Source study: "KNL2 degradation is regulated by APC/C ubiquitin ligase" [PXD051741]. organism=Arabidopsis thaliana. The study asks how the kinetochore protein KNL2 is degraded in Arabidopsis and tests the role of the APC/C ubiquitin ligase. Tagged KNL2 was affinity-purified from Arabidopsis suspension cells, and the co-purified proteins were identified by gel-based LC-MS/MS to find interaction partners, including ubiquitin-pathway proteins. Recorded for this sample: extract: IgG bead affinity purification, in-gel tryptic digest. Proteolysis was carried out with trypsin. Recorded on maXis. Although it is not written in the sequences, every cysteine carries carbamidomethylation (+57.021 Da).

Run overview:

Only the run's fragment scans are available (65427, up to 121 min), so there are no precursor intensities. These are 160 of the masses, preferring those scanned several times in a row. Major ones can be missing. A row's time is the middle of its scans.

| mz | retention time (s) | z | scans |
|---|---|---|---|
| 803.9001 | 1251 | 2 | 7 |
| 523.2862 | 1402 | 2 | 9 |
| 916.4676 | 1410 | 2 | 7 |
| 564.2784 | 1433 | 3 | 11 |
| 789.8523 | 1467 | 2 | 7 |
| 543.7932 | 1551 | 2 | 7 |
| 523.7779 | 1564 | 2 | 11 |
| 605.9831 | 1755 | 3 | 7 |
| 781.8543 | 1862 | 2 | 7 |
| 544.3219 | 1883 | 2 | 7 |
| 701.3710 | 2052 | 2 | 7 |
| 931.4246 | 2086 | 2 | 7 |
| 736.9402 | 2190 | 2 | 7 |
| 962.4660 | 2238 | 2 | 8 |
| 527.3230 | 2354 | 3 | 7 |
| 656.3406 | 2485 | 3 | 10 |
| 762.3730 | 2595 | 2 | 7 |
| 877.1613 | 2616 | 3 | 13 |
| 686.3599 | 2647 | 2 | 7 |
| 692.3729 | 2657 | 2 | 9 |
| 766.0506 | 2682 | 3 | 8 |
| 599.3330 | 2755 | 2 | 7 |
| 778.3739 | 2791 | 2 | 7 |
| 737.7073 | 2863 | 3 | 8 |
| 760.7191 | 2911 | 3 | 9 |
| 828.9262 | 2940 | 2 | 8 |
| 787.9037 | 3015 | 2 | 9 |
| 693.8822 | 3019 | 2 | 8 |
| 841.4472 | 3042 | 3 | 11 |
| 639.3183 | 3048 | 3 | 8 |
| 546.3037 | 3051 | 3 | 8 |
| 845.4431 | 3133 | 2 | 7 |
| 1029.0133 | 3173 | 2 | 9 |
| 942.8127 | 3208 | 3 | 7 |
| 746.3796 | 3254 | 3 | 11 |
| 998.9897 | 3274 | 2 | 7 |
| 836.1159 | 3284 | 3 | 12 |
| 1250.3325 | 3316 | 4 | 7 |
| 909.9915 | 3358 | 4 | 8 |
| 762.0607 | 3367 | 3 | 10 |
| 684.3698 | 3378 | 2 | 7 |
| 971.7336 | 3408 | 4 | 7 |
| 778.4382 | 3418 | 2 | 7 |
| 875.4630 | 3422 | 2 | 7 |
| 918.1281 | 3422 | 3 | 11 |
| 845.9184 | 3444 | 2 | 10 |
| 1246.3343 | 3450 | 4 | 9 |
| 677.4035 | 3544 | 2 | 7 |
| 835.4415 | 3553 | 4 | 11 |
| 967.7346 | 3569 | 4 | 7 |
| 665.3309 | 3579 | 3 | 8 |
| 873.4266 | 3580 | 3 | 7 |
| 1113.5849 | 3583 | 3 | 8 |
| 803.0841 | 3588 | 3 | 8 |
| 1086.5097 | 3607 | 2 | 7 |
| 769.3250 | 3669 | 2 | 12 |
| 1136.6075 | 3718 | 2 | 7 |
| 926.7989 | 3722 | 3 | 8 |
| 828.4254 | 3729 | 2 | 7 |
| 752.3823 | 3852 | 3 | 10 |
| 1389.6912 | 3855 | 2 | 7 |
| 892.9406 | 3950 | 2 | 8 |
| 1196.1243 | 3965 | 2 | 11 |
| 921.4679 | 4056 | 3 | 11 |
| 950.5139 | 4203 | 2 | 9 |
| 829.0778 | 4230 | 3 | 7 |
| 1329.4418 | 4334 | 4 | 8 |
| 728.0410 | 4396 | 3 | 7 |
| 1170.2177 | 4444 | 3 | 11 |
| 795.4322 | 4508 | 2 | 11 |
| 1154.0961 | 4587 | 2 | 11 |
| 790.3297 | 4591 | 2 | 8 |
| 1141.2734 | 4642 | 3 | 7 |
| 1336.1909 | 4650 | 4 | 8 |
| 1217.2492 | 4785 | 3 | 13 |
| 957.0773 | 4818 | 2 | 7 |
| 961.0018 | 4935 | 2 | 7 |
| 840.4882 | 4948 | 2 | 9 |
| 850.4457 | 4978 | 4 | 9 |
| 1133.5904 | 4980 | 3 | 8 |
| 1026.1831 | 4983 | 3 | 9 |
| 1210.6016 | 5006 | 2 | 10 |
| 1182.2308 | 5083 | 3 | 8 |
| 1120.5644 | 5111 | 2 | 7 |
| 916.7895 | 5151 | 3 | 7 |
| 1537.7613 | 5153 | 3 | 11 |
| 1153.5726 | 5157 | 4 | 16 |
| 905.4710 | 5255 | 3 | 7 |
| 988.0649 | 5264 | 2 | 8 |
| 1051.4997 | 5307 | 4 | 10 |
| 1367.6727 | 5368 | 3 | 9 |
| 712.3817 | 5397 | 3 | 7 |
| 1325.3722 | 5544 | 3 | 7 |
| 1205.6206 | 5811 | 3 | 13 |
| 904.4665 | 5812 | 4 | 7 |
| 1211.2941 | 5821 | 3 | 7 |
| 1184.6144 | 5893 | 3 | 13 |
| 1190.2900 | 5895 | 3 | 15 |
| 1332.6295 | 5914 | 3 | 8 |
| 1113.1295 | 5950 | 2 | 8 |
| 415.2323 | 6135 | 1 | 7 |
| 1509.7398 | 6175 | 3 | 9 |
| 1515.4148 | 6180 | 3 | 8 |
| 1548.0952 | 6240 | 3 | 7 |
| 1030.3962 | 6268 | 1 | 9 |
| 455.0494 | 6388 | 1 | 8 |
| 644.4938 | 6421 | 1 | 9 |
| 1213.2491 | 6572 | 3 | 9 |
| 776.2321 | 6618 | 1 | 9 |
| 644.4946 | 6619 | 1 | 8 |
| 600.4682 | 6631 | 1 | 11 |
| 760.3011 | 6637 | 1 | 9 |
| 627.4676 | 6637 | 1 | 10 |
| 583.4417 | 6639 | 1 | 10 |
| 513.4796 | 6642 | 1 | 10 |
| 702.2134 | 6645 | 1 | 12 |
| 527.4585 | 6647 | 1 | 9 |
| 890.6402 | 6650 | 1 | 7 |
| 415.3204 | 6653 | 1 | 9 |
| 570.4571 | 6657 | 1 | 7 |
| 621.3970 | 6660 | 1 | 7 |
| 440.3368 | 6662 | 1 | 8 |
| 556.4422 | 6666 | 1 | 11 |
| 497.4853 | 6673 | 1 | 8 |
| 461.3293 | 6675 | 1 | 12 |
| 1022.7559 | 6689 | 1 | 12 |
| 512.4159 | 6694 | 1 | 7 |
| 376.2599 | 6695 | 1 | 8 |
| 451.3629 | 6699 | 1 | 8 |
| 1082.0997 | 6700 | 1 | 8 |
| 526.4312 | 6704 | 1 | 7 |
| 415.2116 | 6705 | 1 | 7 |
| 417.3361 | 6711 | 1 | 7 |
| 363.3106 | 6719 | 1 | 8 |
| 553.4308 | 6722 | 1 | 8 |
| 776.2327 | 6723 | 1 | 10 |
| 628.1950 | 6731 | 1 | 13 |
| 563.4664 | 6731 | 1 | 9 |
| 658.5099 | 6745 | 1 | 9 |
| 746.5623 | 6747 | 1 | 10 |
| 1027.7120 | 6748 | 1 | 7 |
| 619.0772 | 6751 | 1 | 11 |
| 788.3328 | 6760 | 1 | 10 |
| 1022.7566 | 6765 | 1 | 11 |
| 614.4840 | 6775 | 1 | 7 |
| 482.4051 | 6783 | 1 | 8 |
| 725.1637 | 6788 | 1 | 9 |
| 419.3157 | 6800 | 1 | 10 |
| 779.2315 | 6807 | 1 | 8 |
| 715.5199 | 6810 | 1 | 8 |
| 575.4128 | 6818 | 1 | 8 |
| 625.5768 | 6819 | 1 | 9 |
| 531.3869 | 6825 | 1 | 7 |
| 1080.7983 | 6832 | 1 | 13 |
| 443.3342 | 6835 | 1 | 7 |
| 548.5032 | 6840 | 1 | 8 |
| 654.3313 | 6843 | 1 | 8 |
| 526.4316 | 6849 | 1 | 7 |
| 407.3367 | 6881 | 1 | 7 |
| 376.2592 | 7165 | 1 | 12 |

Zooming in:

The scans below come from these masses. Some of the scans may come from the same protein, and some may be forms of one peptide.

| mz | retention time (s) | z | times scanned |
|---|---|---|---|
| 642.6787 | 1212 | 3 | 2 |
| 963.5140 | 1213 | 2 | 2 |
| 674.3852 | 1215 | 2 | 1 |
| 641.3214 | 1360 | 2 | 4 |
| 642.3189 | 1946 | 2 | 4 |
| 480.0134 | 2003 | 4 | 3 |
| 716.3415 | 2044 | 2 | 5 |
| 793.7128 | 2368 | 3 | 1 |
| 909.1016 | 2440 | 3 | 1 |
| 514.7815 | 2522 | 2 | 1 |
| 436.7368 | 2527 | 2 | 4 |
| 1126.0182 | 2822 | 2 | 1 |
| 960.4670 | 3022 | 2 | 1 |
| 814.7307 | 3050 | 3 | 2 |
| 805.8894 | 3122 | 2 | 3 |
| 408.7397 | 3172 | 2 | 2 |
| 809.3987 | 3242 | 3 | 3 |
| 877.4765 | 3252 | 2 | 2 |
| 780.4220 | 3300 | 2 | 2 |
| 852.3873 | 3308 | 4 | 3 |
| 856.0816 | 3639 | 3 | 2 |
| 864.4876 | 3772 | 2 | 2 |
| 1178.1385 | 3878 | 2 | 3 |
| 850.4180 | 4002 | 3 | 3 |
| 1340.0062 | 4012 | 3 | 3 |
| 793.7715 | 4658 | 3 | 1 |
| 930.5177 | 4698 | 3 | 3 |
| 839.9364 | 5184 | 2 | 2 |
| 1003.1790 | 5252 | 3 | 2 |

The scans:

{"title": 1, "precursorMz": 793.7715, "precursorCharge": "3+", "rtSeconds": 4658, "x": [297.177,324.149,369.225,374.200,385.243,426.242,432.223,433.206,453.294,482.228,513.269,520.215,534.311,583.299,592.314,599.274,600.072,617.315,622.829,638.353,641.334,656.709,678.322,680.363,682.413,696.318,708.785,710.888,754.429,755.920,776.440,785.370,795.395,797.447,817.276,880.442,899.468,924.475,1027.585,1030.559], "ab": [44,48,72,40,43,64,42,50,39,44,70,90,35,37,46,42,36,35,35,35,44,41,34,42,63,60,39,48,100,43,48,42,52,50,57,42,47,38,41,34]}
Rank 1: AQSVAAADAIPLLQYLIQSGPPR (90%)
From: Protein CELLULOSE SYNTHASE INTERACTIVE 1 (CSI1, F4IIM1)
Assigned peaks:
ion	m/z
y7	754.429
y3	369.225
y5	513.269
y4	426.242
b8-H2O	696.318
y6	641.334
b10-H2O	880.442
b9	785.370
y9	1030.559

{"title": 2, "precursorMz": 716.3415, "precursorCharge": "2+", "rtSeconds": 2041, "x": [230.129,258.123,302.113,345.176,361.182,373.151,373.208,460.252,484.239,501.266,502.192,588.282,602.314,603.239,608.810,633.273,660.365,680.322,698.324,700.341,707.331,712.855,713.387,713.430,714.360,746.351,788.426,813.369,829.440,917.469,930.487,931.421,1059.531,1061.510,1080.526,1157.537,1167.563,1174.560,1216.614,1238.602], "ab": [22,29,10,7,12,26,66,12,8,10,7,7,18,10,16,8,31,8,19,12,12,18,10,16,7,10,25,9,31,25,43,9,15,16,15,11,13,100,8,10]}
Rank 1: AWDETLNTQPEK (99%)
From: Nitrate reductase [NADH] 2 (NIA2, P11035)
Assigned peaks:
ion	m/z
y10	1174.560
y3	373.208
y8	930.487
y7	829.440
b2	258.123
b3	373.151
a2	230.129
y5	602.314
y9	1059.531
precursor-H2O²⁺	707.331
y10-NH3	1157.537
b5	603.239
internal WD	302.113
y4	501.266
b8	931.421
y4-NH3	484.239
b4	502.192

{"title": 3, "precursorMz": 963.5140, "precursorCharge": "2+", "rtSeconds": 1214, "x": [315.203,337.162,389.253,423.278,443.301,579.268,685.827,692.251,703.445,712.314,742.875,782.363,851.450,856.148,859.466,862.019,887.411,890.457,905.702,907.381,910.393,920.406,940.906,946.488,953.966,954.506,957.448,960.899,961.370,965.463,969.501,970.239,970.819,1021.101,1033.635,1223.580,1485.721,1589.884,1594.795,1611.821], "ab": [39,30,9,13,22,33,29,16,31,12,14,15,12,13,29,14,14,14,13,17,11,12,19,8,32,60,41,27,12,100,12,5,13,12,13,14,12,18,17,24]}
Rank 1: AHQNQTTNQTVFLKPAK (99%)
From: Nitrate reductase [NADH] 2 (NIA2, P11035)
Assigned peaks:
ion	m/z
precursor-H2O²⁺	954.506
y3	315.203
b5	579.268
y6	703.445
b3	337.162
b12²⁺	685.827
y15²⁺	859.466
b14	1611.821
y4	443.301
y14	1589.884
b14-NH3	1594.795
b16²⁺	890.457
b11	1223.580
internal FLK	389.253

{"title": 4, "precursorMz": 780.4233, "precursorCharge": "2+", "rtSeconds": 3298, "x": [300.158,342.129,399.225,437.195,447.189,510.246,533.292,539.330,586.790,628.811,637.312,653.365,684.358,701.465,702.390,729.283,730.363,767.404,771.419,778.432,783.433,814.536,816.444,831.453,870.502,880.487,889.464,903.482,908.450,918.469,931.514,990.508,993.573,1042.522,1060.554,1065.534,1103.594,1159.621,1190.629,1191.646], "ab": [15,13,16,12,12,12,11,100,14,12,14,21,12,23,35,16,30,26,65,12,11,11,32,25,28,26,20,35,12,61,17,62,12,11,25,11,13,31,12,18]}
Rank 1: DIAVVETPDVASLTK via the M+2 peak (75%)
From: Nucleoporin (At4g31570, F4JSP7), if the peptide is right
Assigned peaks:
ion	m/z
y11	1159.621
y10	1060.554
y9	931.514
b4	399.225
b3	300.158

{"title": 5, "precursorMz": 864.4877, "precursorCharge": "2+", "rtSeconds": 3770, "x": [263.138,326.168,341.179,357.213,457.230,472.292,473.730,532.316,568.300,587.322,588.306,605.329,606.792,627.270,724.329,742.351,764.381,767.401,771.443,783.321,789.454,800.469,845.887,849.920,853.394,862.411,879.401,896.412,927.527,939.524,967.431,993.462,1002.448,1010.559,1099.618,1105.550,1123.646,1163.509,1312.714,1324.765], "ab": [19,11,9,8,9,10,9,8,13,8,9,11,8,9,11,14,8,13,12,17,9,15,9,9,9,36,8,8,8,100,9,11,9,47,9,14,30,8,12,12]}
Rank 1: SAVFSLLAPIGEATPVR (90%)
From: Nitrate reductase [NADH] 2 (NIA2, P11035)
Assigned peaks:
ion	m/z
y9	939.524
y10	1010.559
y11	1123.646
b8-H2O	771.443
b6	605.329
y4	472.292
b8	789.454
b6-H2O	587.322

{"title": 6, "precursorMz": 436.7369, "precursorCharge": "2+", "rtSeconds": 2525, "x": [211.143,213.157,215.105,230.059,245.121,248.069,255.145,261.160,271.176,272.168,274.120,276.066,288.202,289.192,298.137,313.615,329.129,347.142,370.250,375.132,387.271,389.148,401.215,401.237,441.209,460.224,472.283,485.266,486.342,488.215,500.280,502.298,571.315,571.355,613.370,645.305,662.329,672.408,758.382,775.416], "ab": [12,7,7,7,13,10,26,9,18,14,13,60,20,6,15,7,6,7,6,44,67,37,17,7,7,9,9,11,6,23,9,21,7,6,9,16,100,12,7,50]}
Rank 1: PLCDVLR (99%)
From: Nitrate reductase [NADH] 2 (NIA2, P11035)
Assigned peaks:
ion	m/z
y5	662.329
y3	387.271
internal CD	276.066
y6	775.416
internal CDV	375.132
internal LCD	389.148
internal LCDV	488.215
y4	502.298
y2	288.202
y2-NH3	271.176
y5-NH3	645.305
internal LC	274.120
b2	211.143
y4-NH3	485.266
internal CD-CO	248.069
internal VL	213.157
y6-NH3	758.382

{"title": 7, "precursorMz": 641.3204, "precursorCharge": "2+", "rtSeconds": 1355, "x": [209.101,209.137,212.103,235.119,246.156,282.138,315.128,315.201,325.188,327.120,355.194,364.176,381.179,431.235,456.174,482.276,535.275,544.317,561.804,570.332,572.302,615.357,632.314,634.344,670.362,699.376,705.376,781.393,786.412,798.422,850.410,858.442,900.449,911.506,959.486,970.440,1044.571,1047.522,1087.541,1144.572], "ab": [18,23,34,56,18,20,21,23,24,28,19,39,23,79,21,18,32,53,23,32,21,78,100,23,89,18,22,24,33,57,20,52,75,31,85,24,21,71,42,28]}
Rank 1: HPFNSEAPLNR (99%)
From: Nitrate reductase [NADH] 2 (NIA2, P11035)
Assigned peaks:
ion	m/z
precursor-H2O²⁺	632.314
y8	900.449
y9	1047.522
b2	235.119
b3-H2O	364.176
y7	786.412
y5	570.332
y10	1144.572
internal PLN	325.188
y6	699.376
y4-NH3	482.276

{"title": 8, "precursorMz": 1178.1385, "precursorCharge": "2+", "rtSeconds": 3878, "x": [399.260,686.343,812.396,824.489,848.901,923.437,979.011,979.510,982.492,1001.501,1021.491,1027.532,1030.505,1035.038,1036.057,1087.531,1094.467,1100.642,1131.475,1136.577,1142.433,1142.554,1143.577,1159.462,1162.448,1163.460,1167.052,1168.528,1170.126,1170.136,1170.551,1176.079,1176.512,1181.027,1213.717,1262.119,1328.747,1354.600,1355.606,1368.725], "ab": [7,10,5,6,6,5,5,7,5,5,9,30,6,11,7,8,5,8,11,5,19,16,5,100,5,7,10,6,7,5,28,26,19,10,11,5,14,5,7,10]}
Rank 1: TAILPLSQYLLDPQTQAQQAR (90%)
From: Protein CELLULOSE SYNTHASE INTERACTIVE 1 (CSI1, F4IIM1)
Assigned peaks:
ion	m/z
y9	1027.532
y10	1142.554
b12	1328.747
b11	1213.717
y12	1368.725
b10	1100.642
y17²⁺ 13C	979.510
b4	399.260
b8	824.489
y17²⁺	979.011

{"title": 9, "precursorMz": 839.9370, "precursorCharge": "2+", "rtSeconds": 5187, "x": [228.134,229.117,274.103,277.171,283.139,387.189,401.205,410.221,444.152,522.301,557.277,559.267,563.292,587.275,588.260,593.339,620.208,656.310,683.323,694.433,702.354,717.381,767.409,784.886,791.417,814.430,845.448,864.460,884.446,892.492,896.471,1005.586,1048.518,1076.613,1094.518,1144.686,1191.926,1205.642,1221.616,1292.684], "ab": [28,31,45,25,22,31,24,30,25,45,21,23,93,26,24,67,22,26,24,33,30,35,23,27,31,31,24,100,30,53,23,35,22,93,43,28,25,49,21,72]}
Rank 1: SDAISEALDALAIFSR (99%)
From: Protein CELLULOSE SYNTHASE INTERACTIVE 1 (CSI1, F4IIM1)
Assigned peaks:
ion	m/z
y10	1076.613
y12	1292.684
y5	593.339
y8	892.492
y11	1205.642
b3	274.103
y4	522.301
y9	1005.586
b4	387.189
internal AISE	401.205
Likely also present: IDPFDLLAGEDFSDDPSSASLFR (3+, m/z 838.73): b2 229.117, y7 767.409, b7 814.430, y8 864.460, y10 1094.518

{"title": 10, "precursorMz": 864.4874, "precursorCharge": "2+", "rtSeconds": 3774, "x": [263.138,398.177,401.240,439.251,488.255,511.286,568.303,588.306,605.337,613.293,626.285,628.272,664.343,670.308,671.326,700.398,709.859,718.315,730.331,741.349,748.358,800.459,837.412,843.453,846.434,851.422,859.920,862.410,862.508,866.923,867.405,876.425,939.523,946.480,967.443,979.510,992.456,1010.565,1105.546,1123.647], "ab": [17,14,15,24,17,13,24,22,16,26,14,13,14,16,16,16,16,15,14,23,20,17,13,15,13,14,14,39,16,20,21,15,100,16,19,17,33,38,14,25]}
Same precursor as scan 5 and at about the same time. Shared peaks include that scan's b6, y9, y10 and y11.
Rank 1: SAVFSLLAPIGEATPVR (60%)
From: Nitrate reductase [NADH] 2 (NIA2, P11035), if the peptide is right
Assigned peaks:
ion	m/z
y9	939.523
y10	1010.565
y11	1123.647
b6	605.337
b7-H2O	700.398

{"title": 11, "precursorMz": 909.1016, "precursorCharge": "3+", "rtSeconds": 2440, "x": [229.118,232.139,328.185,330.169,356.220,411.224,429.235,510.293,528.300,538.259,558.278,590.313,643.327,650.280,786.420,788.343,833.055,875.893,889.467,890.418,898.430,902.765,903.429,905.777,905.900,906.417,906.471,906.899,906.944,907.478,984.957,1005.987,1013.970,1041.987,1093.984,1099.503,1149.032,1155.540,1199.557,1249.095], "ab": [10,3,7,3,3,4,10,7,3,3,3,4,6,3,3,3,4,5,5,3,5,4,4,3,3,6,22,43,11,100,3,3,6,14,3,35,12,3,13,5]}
Rank 1: VEVTVDGGETWNVCALDHQEKPNK (90%)
From: Nitrate reductase [NADH] 2 (NIA2, P11035)
Assigned peaks:
ion	m/z
y19²⁺	1099.503
y18²⁺	1041.987
y21²⁺	1199.557
y20²⁺	1149.032
b2	229.118
b4	429.235
b5-H2O	510.293
b3	328.185
b6	643.327
y22²⁺	1249.095
precursor-NH3³⁺	903.429
y10²⁺	590.313
b4-H2O	411.224
internal EVT	330.169
b5	528.300
y16²⁺	984.957
b11-H2O	1155.540

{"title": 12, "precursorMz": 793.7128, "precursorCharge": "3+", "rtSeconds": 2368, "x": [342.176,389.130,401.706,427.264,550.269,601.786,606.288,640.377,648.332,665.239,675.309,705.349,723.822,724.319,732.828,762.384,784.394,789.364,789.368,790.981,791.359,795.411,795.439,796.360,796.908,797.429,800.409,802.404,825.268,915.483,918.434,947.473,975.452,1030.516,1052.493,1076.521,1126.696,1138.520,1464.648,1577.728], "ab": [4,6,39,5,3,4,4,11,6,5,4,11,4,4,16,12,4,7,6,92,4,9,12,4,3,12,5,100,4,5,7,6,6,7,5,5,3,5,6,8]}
Rank 1: KGGALNVCFEGSEDLPGGAGTAGSK (90%)
From: Nitrate reductase [NADH] 2 (NIA2, P11035)
Assigned peaks:
ion	m/z
y10	802.404
y10²⁺	401.706
b14²⁺	732.828
b7	640.377
y9	705.349
b15	1577.728
y12	1030.516
b9	947.473
internal GSED	389.130
b14	1464.648
y8	648.332
b15²⁺	789.368
y11	915.483
b5	427.264
b10	1076.521
b8	800.409
b14-NH3²⁺	724.319
y10-H2O	784.394
b12-H2O²⁺	601.786
b13²⁺	675.309
b14-H2O²⁺	723.822

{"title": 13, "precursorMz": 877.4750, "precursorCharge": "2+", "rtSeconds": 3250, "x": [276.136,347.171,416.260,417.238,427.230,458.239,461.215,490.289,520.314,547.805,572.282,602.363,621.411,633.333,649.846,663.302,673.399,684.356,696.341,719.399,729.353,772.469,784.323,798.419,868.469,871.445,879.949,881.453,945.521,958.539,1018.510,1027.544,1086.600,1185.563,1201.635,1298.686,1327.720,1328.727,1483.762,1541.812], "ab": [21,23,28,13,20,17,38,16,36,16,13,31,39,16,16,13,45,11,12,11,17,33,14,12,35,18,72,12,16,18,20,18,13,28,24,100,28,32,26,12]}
Rank 1: QAVQPLVEILNTGSER (60%)
From: Protein CELLULOSE SYNTHASE INTERACTIVE 1 (CSI1, F4IIM1), if the peptide is right
Assigned peaks:
ion	m/z
precursor-H2O²⁺	868.469
y12 13C	1328.727
y12	1327.720
b4	427.230
y9	1018.510
y6	663.302
b7-NH3	719.399

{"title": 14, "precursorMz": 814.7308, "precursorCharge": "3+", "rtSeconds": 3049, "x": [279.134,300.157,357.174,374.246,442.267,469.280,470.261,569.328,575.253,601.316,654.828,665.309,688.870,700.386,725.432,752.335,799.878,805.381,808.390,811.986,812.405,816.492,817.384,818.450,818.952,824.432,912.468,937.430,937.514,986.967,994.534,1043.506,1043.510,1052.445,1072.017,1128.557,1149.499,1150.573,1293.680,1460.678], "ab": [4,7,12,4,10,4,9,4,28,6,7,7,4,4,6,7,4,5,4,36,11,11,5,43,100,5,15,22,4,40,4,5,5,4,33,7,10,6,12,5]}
Rank 1: GEIGIVFEHPTLPGNESGGWM(ox)AK (90%)
From: Nitrate reductase [NADH] 2 (NIA2, P11035)
Assigned peaks:
ion	m/z
y18²⁺	986.967
y20²⁺	1072.017
y11²⁺	575.253
y17²⁺	937.430
b12	1293.680
b4	357.174
y11	1149.499
a5	442.267
b5	470.261
y6	665.309
y7	752.335
b3	300.157
y21²⁺	1128.557
y19²⁺	1043.506
y8-CH4SO	817.384
y14	1460.678
b6	569.328
y10	1052.445

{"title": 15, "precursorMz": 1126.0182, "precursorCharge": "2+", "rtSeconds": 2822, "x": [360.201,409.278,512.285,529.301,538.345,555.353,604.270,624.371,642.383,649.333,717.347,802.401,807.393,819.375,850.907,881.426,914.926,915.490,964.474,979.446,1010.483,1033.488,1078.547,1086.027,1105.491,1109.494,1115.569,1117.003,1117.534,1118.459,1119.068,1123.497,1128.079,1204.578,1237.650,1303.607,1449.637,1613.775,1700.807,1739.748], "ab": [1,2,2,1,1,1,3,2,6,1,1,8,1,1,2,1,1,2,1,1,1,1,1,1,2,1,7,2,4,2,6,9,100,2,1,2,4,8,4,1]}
Relative to scan 12, the neutral mass is about 128.09 Da lighter. Shared peaks include scan 12's y10 and y11. Moved by the same mass: scan 12's b7 to 512.285 (b6 here), b9 to 819.375 (b8 here), b15 to 1449.637 (b14 here).
Rank 1: GGALNVCFEGSEDLPGGAGTAGSK (90%)
From: Nitrate reductase [NADH] 2 (NIA2, P11035)
Assigned peaks:
ion	m/z
y10	802.401
b14	1449.637
y11	915.490
precursor-H2O²⁺	1117.003
b6	512.285
y15	1303.607
y18	1739.748
b8	819.375
y21²⁺	1033.488

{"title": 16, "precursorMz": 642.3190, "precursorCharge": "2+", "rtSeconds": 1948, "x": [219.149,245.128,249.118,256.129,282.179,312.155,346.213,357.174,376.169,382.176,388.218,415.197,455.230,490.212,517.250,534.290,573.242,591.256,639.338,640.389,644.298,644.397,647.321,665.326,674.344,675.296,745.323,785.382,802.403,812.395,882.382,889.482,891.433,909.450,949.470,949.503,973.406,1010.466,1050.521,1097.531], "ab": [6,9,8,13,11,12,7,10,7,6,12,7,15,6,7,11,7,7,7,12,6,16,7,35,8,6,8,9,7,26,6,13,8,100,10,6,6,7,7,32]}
Rank 1: SVSTPFMNTTAK (90%)
From: Nitrate reductase [NADH] 2 (NIA2, P11035)
Assigned peaks:
ion	m/z
y8	909.450
y6	665.326
y10	1097.531
y7	812.395
y8²⁺	455.230
b3-H2O	256.129
y5	534.290
b4-H2O	357.174
internal PF	245.128
y8-H2O	891.433
internal PFM	376.169
internal PFMNT	591.256
y6-H2O	647.321
internal PFMN	490.212

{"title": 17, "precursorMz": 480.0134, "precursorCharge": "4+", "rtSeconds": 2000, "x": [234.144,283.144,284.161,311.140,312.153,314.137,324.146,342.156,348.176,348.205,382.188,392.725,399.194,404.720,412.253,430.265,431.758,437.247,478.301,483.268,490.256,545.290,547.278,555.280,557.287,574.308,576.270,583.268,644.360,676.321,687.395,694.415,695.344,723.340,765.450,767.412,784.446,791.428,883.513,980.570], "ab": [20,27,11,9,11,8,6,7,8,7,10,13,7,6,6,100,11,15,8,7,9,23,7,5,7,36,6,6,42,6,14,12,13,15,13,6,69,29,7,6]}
Rank 1: LMHHGFITPVPLHYVR (99%)
From: Nitrate reductase [NADH] 2 (NIA2, P11035) (or a close relative)
Assigned peaks:
ion	m/z
y6	784.446
y4	574.308
b6	723.340
y3	437.247
y5	687.395
a6	695.344
y6²⁺	392.725
b3	382.188
internal HGF	342.156
y4-NH3	557.287
y7	883.513
y6-NH3	767.412
y8	980.570
b5	576.270

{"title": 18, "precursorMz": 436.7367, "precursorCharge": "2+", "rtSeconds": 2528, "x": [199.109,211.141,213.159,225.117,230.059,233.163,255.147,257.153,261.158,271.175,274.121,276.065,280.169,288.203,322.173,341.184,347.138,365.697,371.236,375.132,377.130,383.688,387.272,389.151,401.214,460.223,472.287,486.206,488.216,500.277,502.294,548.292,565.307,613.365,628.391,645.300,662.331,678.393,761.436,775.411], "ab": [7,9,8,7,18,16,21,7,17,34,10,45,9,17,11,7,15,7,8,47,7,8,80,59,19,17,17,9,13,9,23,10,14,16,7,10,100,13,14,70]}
Same precursor as scan 6 and at about the same time. The peaks in common include scan 6's b2, y2, y3, y4, y5 and y6.
Rank 1: PLCDVLR (99%)
From: Nitrate reductase [NADH] 2 (NIA2, P11035)
Assigned peaks:
ion	m/z
y5	662.331
y3	387.272
y6	775.411
internal LCD	389.151
internal CDV	375.132
internal CD	276.065
y2-NH3	271.175
y4	502.294
y2	288.203
internal LCDV	488.216
internal LC	274.121
y5-NH3	645.300
b2	211.141
b4	486.206
internal VL	213.159

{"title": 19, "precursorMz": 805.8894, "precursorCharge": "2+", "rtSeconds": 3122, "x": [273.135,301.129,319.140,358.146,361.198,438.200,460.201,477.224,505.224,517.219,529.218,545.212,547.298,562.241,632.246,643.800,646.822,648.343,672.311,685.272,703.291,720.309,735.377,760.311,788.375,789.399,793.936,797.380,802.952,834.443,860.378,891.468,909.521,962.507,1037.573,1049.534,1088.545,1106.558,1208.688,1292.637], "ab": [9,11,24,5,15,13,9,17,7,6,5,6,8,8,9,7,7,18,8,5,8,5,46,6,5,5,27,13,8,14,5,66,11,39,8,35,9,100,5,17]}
Rank 1: GFNWGSAGVSTSVWR (99%)
From: Nitrate reductase [NADH] 2 (NIA2, P11035)
Assigned peaks:
ion	m/z
y11	1106.558
y8	891.468
y6	735.377
y9	962.507
y10	1049.534
b3	319.140
y5	648.343
a4	477.224
y12	1292.637
y2	361.198
y7	834.443
precursor-NH3²⁺	797.380
b3-H2O	301.129
b6-NH3	632.246
y11-H2O	1088.545
y4	547.298
b5	562.241
y12²⁺	646.822
b4	505.224
b5-NH3	545.212
b8-NH3	760.311
b7	720.309

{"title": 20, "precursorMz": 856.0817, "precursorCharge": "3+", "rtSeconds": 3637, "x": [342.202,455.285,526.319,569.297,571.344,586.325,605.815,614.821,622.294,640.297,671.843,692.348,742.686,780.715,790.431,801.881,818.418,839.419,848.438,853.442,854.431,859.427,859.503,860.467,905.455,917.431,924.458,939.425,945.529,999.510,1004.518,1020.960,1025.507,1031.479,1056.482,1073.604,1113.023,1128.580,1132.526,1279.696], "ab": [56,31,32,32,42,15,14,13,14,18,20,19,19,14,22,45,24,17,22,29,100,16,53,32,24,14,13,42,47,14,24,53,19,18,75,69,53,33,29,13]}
Rank 1: DIILAYM(ox)QN(deam)GEYLTPDHGFPVR (80%)
From: Nitrate reductase [NADH] 2 (NIA2, P11035), if the peptide is right
Assigned peaks:
ion	m/z
y18²⁺	1056.482
b3	342.202
y17²⁺	1020.960
y19²⁺	1113.023
y14²⁺	801.881
y16²⁺	939.425
b5	526.319
b4	455.285
b7-H2O	818.418
y9	1025.507
y8	924.458

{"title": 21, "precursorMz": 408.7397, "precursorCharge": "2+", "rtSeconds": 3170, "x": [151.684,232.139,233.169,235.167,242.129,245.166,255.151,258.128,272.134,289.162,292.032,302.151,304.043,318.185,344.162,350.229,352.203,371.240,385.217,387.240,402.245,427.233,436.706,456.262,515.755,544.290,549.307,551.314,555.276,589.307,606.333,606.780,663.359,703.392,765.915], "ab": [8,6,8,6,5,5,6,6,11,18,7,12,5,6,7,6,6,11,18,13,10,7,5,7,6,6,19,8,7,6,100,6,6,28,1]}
Rank 1: IPGFIGGR (99%)
From: Nitrate reductase [NADH] 2 (NIA2, P11035)
Assigned peaks:
ion	m/z
y6	606.333
y7	703.392
y5	549.307
y4-NH3	385.217
y3	289.162
internal PGF	302.151
y3-NH3	272.134
y4	402.245
y6-NH3	589.307
y2	232.139
y7²⁺	352.203

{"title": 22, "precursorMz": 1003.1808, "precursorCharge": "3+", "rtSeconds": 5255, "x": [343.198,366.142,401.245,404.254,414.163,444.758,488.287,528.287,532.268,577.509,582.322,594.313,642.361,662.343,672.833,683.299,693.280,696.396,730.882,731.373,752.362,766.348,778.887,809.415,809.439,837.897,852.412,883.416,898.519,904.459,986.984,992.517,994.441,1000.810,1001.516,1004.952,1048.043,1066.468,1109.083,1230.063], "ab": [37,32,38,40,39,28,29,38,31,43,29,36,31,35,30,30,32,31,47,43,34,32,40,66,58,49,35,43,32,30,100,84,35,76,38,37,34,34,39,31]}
Rank 1: YLSLGPQDEQEEAATGLLGILFSSAEIR (60%)
From: Protein CELLULOSE SYNTHASE INTERACTIVE 1 (CSI1, F4IIM1), if the peptide is right
Assigned peaks:
ion	m/z
y7	809.415
y6	662.343
y4	488.287

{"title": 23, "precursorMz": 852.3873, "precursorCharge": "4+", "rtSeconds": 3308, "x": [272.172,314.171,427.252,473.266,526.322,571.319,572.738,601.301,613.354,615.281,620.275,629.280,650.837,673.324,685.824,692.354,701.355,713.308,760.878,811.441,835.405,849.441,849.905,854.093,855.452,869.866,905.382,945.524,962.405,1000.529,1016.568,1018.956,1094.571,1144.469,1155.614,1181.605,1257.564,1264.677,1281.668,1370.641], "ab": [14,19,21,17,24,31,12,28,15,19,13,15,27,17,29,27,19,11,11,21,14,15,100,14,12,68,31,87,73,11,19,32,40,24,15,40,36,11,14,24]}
Rank 1: FLMDHPGGSDSILINAGTDCTEEFEAIHSDK (60%)
From: Nitrate reductase [NADH] 2 (NIA2, P11035), if the peptide is right
Assigned peaks:
ion	m/z
y17²⁺	962.405
y15²⁺	869.866
b12	1257.564
y18²⁺	1018.956
y16²⁺	905.382
b13²⁺	685.824
b13	1370.641
b11	1144.469
internal EAI	314.171
b12²⁺	629.280
b12-H2O²⁺	620.275
b11²⁺	572.738

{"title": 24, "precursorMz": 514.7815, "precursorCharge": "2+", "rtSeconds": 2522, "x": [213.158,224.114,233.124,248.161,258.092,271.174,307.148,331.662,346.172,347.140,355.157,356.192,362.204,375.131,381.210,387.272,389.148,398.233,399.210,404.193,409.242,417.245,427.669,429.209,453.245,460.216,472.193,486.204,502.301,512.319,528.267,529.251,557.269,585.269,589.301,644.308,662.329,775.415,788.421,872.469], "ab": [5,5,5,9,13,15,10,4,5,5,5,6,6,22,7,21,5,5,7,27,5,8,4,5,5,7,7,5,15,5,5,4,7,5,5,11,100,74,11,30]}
Against scan 6, this peptide measures about 156.09 Da heavier. Recurring here: scan 6's y3, y4, y5 and y6.
Rank 1: GVPLCDVLR (99%)
From: Nitrate reductase [NADH] 2 (NIA2, P11035)
Assigned peaks:
ion	m/z
y5	662.329
y6	775.415
y7	872.469
internal CDV	375.131
y3	387.272
y4	502.301
y2-NH3	271.174
internal LCD	389.148
internal PLCDV	585.269
internal PLCD	486.204

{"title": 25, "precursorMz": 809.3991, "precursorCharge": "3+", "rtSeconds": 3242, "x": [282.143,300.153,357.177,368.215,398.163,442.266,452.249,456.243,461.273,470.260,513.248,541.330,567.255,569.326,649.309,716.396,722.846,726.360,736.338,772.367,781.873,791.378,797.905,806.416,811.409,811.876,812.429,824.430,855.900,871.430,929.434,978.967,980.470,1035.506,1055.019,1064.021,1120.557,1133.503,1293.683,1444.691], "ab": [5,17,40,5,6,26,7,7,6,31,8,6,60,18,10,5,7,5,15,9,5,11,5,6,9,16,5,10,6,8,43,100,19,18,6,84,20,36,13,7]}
Against scan 14, this peptide measures about 16.00 Da lighter. Shared peaks include scan 14's b3, b4, b5, b6 and b12. Shifted by that mass, divided by the ion's charge: that scan's y6 to 649.309, y7 to 736.338, y11 to 1133.503, y11²⁺ to 567.255, y14 to 1444.691.
Rank 1: GEIGIVFEHPTLPGNESGGWMAK (99%)
From: Nitrate reductase [NADH] 2 (NIA2, P11035)
Assigned peaks:
ion	m/z
y18²⁺	978.967
y20²⁺	1064.021
y11²⁺	567.255
y17²⁺	929.434
b4	357.177
y11	1133.503
b5	470.260
a5	442.266
y21²⁺	1120.557
b6	569.326
y19²⁺	1035.506
b3	300.153
y7	736.338
b12	1293.683
y15²⁺	791.378
y6	649.309
internal VFEH	513.248
b5-H2O	452.249
y14²⁺	722.846
y14	1444.691
a6	541.330
y16²⁺	855.900
y20-H2O²⁺	1055.019
b7	716.396
b3-H2O	282.143

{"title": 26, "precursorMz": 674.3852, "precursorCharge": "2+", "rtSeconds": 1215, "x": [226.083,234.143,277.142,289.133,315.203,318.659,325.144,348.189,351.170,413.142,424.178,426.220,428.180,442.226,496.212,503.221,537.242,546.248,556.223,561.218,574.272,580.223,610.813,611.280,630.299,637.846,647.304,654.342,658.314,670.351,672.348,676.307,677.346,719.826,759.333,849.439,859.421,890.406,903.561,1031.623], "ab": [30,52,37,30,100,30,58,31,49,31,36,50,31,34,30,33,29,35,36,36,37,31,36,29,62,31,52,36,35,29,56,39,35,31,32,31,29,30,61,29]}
Rank 1: TTNQTVFLKPAK (65%)
From: Nitrate reductase [NADH] 2 (NIA2, P11035), if the peptide is right
Assigned peaks:
ion	m/z
y3	315.203
y8	903.561
b5	546.248
b4-NH3	428.180
y9	1031.623

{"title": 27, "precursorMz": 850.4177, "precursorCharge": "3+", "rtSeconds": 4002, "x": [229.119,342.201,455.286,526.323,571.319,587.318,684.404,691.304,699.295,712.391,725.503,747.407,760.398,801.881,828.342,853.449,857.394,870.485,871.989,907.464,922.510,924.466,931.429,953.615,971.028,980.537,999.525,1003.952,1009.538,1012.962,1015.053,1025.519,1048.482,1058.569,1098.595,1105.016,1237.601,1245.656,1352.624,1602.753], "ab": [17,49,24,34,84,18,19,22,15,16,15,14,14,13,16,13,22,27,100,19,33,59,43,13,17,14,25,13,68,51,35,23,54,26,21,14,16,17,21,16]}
Rank 1: DIILAYMQNGEYLTPDHGFPVR (90%)
From: Nitrate reductase [NADH] 2 (NIA2, P11035)
Assigned peaks:
ion	m/z
y8	924.466
b3	342.201
b5	526.323
b4	455.286
y9	1025.519
b2	229.119
y6	712.391
y17-NH3²⁺	1003.952

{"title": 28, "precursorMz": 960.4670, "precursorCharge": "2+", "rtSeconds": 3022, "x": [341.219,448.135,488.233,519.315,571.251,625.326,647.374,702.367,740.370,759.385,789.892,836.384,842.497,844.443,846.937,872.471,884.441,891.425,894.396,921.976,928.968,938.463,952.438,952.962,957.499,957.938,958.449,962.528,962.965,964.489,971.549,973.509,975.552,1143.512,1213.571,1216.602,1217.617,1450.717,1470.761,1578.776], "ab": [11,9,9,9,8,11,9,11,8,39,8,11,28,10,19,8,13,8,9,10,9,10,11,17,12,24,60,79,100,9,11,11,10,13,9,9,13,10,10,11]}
Rank 1: AEVEQFENTIGPLTDEK (90%)
From: Nucleoporin (At4g31570, F4JSP7)
Assigned peaks:
ion	m/z
y7	759.385
y6	702.367
y9	973.509
y11	1216.602
y8	872.471

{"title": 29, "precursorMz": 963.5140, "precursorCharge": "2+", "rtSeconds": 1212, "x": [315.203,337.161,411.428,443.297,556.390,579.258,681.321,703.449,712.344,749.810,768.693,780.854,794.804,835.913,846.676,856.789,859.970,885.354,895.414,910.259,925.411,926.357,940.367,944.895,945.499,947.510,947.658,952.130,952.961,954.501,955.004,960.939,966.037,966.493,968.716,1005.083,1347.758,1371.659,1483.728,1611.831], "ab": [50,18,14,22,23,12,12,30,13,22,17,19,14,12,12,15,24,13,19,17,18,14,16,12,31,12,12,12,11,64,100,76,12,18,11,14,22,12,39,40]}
The same precursor as scan 3 and at about the same time. Shared peaks include that scan's b3, b5, b14, y3, y4 and y6.
Rank 1: AHQNQTTNQTVFLKPAK (90%)
From: Nitrate reductase [NADH] 2 (NIA2, P11035)
Assigned peaks:
ion	m/z
precursor-NH3²⁺	955.004
precursor-H2O²⁺	954.501
y3	315.203
b14	1611.831
b13	1483.728
y6	703.449
y5	556.390
y12	1347.758
y4	443.297
b8	895.414
b3	337.161
b5	579.258

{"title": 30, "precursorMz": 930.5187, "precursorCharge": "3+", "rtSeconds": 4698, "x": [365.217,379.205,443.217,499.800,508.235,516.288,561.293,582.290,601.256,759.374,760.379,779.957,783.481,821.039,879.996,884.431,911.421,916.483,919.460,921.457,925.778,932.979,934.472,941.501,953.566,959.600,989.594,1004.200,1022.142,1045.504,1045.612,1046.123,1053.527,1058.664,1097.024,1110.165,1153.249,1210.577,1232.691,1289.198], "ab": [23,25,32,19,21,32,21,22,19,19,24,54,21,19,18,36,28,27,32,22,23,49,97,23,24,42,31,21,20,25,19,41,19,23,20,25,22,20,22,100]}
Rank 1: LVDDEQLAELVAAHGAVVPLVGLLYGK (60%)
From: Protein CELLULOSE SYNTHASE INTERACTIVE 1 (CSI1, F4IIM1), if the peptide is right
Assigned peaks:
ion	m/z
y25²⁺	1289.198
y9	959.600
y21²⁺ 13C	1046.123
b8	884.431
b4	443.217
y19²⁺	953.566
y10	1058.664
y21²⁺	1045.612

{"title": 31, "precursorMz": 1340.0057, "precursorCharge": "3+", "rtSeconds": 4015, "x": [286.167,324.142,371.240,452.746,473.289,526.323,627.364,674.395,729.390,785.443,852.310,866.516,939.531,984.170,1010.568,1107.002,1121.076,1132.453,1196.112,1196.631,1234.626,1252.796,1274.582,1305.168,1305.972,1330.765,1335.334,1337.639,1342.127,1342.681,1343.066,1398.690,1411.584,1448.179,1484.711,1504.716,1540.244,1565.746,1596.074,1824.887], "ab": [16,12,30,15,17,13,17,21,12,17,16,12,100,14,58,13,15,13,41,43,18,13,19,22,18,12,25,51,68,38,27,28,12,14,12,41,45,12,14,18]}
Rank 1: IGELITTGYSSDSSSPNNSVHGSSAVFSLLAPIGEATPVR (60%)
From: Nitrate reductase [NADH] 2 (NIA2, P11035), if the peptide is right
Assigned peaks:
ion	m/z
y9	939.531
y10	1010.568
b31²⁺	1540.244
b30²⁺	1504.716
y3	371.240
b26²⁺	1274.582
b8	785.443
b6	627.364
b29²⁺	1448.179
b5	526.323
y7	729.390

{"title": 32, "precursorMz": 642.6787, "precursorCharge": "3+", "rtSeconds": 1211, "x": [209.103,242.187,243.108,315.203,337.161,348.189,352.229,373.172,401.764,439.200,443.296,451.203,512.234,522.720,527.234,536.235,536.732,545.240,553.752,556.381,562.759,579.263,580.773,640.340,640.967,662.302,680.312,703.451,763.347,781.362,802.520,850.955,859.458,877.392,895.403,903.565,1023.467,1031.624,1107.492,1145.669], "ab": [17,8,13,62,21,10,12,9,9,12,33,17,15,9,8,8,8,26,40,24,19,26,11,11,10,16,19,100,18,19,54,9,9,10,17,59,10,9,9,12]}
The same neutral mass as scan 3, in a different charge state and at about the same time. Recurring here: scan 3's b3, b5, y3, y4, y6 and y15²⁺.
Rank 1: AHQNQTTNQTVFLKPAK (99%)
From: Nitrate reductase [NADH] 2 (NIA2, P11035)
Assigned peaks:
ion	m/z
y6	703.451
y3	315.203
y8	903.565
y7	802.520
b10-H2O²⁺	553.752
y4	443.296
b5	579.263
y5	556.381
b3	337.161
b7	781.362
b6	680.312
b10²⁺	562.759
b7-H2O	763.347
b8	895.403
b2	209.103
b4	451.203
b6-H2O	662.302
b9²⁺	512.234
internal QN	243.108
b8-H2O²⁺	439.200
y6²⁺	352.229
y10	1145.669
internal TVF	348.189
b9	1023.467
b8-H2O	877.392
y9	1031.624
y7²⁺	401.764
b10-NH3	1107.492
y15²⁺	859.458
y15-NH3²⁺	850.955
internal LK	242.187

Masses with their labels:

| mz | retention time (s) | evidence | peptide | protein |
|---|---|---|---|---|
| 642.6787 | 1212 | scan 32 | AHQNQTTNQTVFLKPAK | NIA2 |
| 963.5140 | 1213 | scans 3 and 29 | AHQNQTTNQTVFLKPAK | NIA2 |
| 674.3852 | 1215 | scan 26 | TTNQTVFLKPAK (uncertain) | NIA2, if the peptide is right |
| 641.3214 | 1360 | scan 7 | HPFNSEAPLNR | NIA2 |
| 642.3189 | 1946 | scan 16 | SVSTPFMNTTAK | NIA2 |
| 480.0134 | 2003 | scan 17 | LMHHGFITPVPLHYVR | NIA2 (or a close relative) |
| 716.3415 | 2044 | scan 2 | AWDETLNTQPEK | NIA2 |
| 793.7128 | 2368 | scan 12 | KGGALNVCFEGSEDLPGGAGTAGSK | NIA2 |
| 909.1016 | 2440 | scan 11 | VEVTVDGGETWNVCALDHQEKPNK | NIA2 |
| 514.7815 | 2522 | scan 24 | GVPLCDVLR | NIA2 |
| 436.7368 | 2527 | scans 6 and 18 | PLCDVLR | NIA2 |
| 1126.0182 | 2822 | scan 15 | GGALNVCFEGSEDLPGGAGTAGSK | NIA2 |
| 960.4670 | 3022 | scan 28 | AEVEQFENTIGPLTDEK | Nucleoporin (F4JSP7) |
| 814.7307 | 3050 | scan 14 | GEIGIVFEHPTLPGNESGGWM(ox)AK | NIA2 |
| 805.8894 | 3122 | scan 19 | GFNWGSAGVSTSVWR | NIA2 |
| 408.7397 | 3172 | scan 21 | IPGFIGGR | NIA2 |
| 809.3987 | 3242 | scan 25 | GEIGIVFEHPTLPGNESGGWMAK | NIA2 |
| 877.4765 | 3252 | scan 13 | QAVQPLVEILNTGSER (uncertain) | CSI1, if the peptide is right |
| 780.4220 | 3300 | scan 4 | DIAVVETPDVASLTK via the M+2 peak (uncertain) | Nucleoporin (F4JSP7), if the peptide is right |
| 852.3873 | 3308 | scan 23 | FLMDHPGGSDSILINAGTDCTEEFEAIHSDK (uncertain) | NIA2, if the peptide is right |
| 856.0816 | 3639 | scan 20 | DIILAYM(ox)QN(deam)GEYLTPDHGFPVR (uncertain) | NIA2, if the peptide is right |
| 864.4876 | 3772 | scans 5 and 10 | SAVFSLLAPIGEATPVR | NIA2 |
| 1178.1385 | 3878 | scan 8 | TAILPLSQYLLDPQTQAQQAR | CSI1 |
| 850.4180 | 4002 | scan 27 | DIILAYMQNGEYLTPDHGFPVR | NIA2 |
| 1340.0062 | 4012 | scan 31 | IGELITTGYSSDSSSPNNSVHGSSAVFSLLAPIGEATPVR (uncertain) | NIA2, if the peptide is right |
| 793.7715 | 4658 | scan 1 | AQSVAAADAIPLLQYLIQSGPPR | CSI1 |
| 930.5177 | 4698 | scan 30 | LVDDEQLAELVAAHGAVVPLVGLLYGK (uncertain) | CSI1, if the peptide is right |
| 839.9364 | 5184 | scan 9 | SDAISEALDALAIFSR | CSI1 |
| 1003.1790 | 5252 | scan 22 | YLSLGPQDEQEEAATGLLGILFSSAEIR (uncertain) | CSI1, if the peptide is right |

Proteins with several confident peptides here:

- Scans 1, 8 and 9: 3 peptides of Protein CELLULOSE SYNTHASE INTERACTIVE 1 (CSI1, F4IIM1). These scans cover residues 843-858, 1781-1801 and 1994-2016 of its 2150 residues. Scans 13, 22 and 30 may belong here too.
- Scans 2, 3, 5, 6, 7, 11, 12, 14, 15, 16, 17, 18, 19, 21, 24, 25, 27, 29 and 32: 15 peptides of Nitrate reductase [NADH] 2 (NIA2, P11035). These scans cover residues 37-53, 118-144, 207-230, 238-262, 278-299, 302-309, 404-427, 456-467, 493-515, 532-543 and 636-652 of its 917 residues. 1 of the peptides could also come from a close relative. Scans 10, 20, 23, 26 and 31 may belong here too.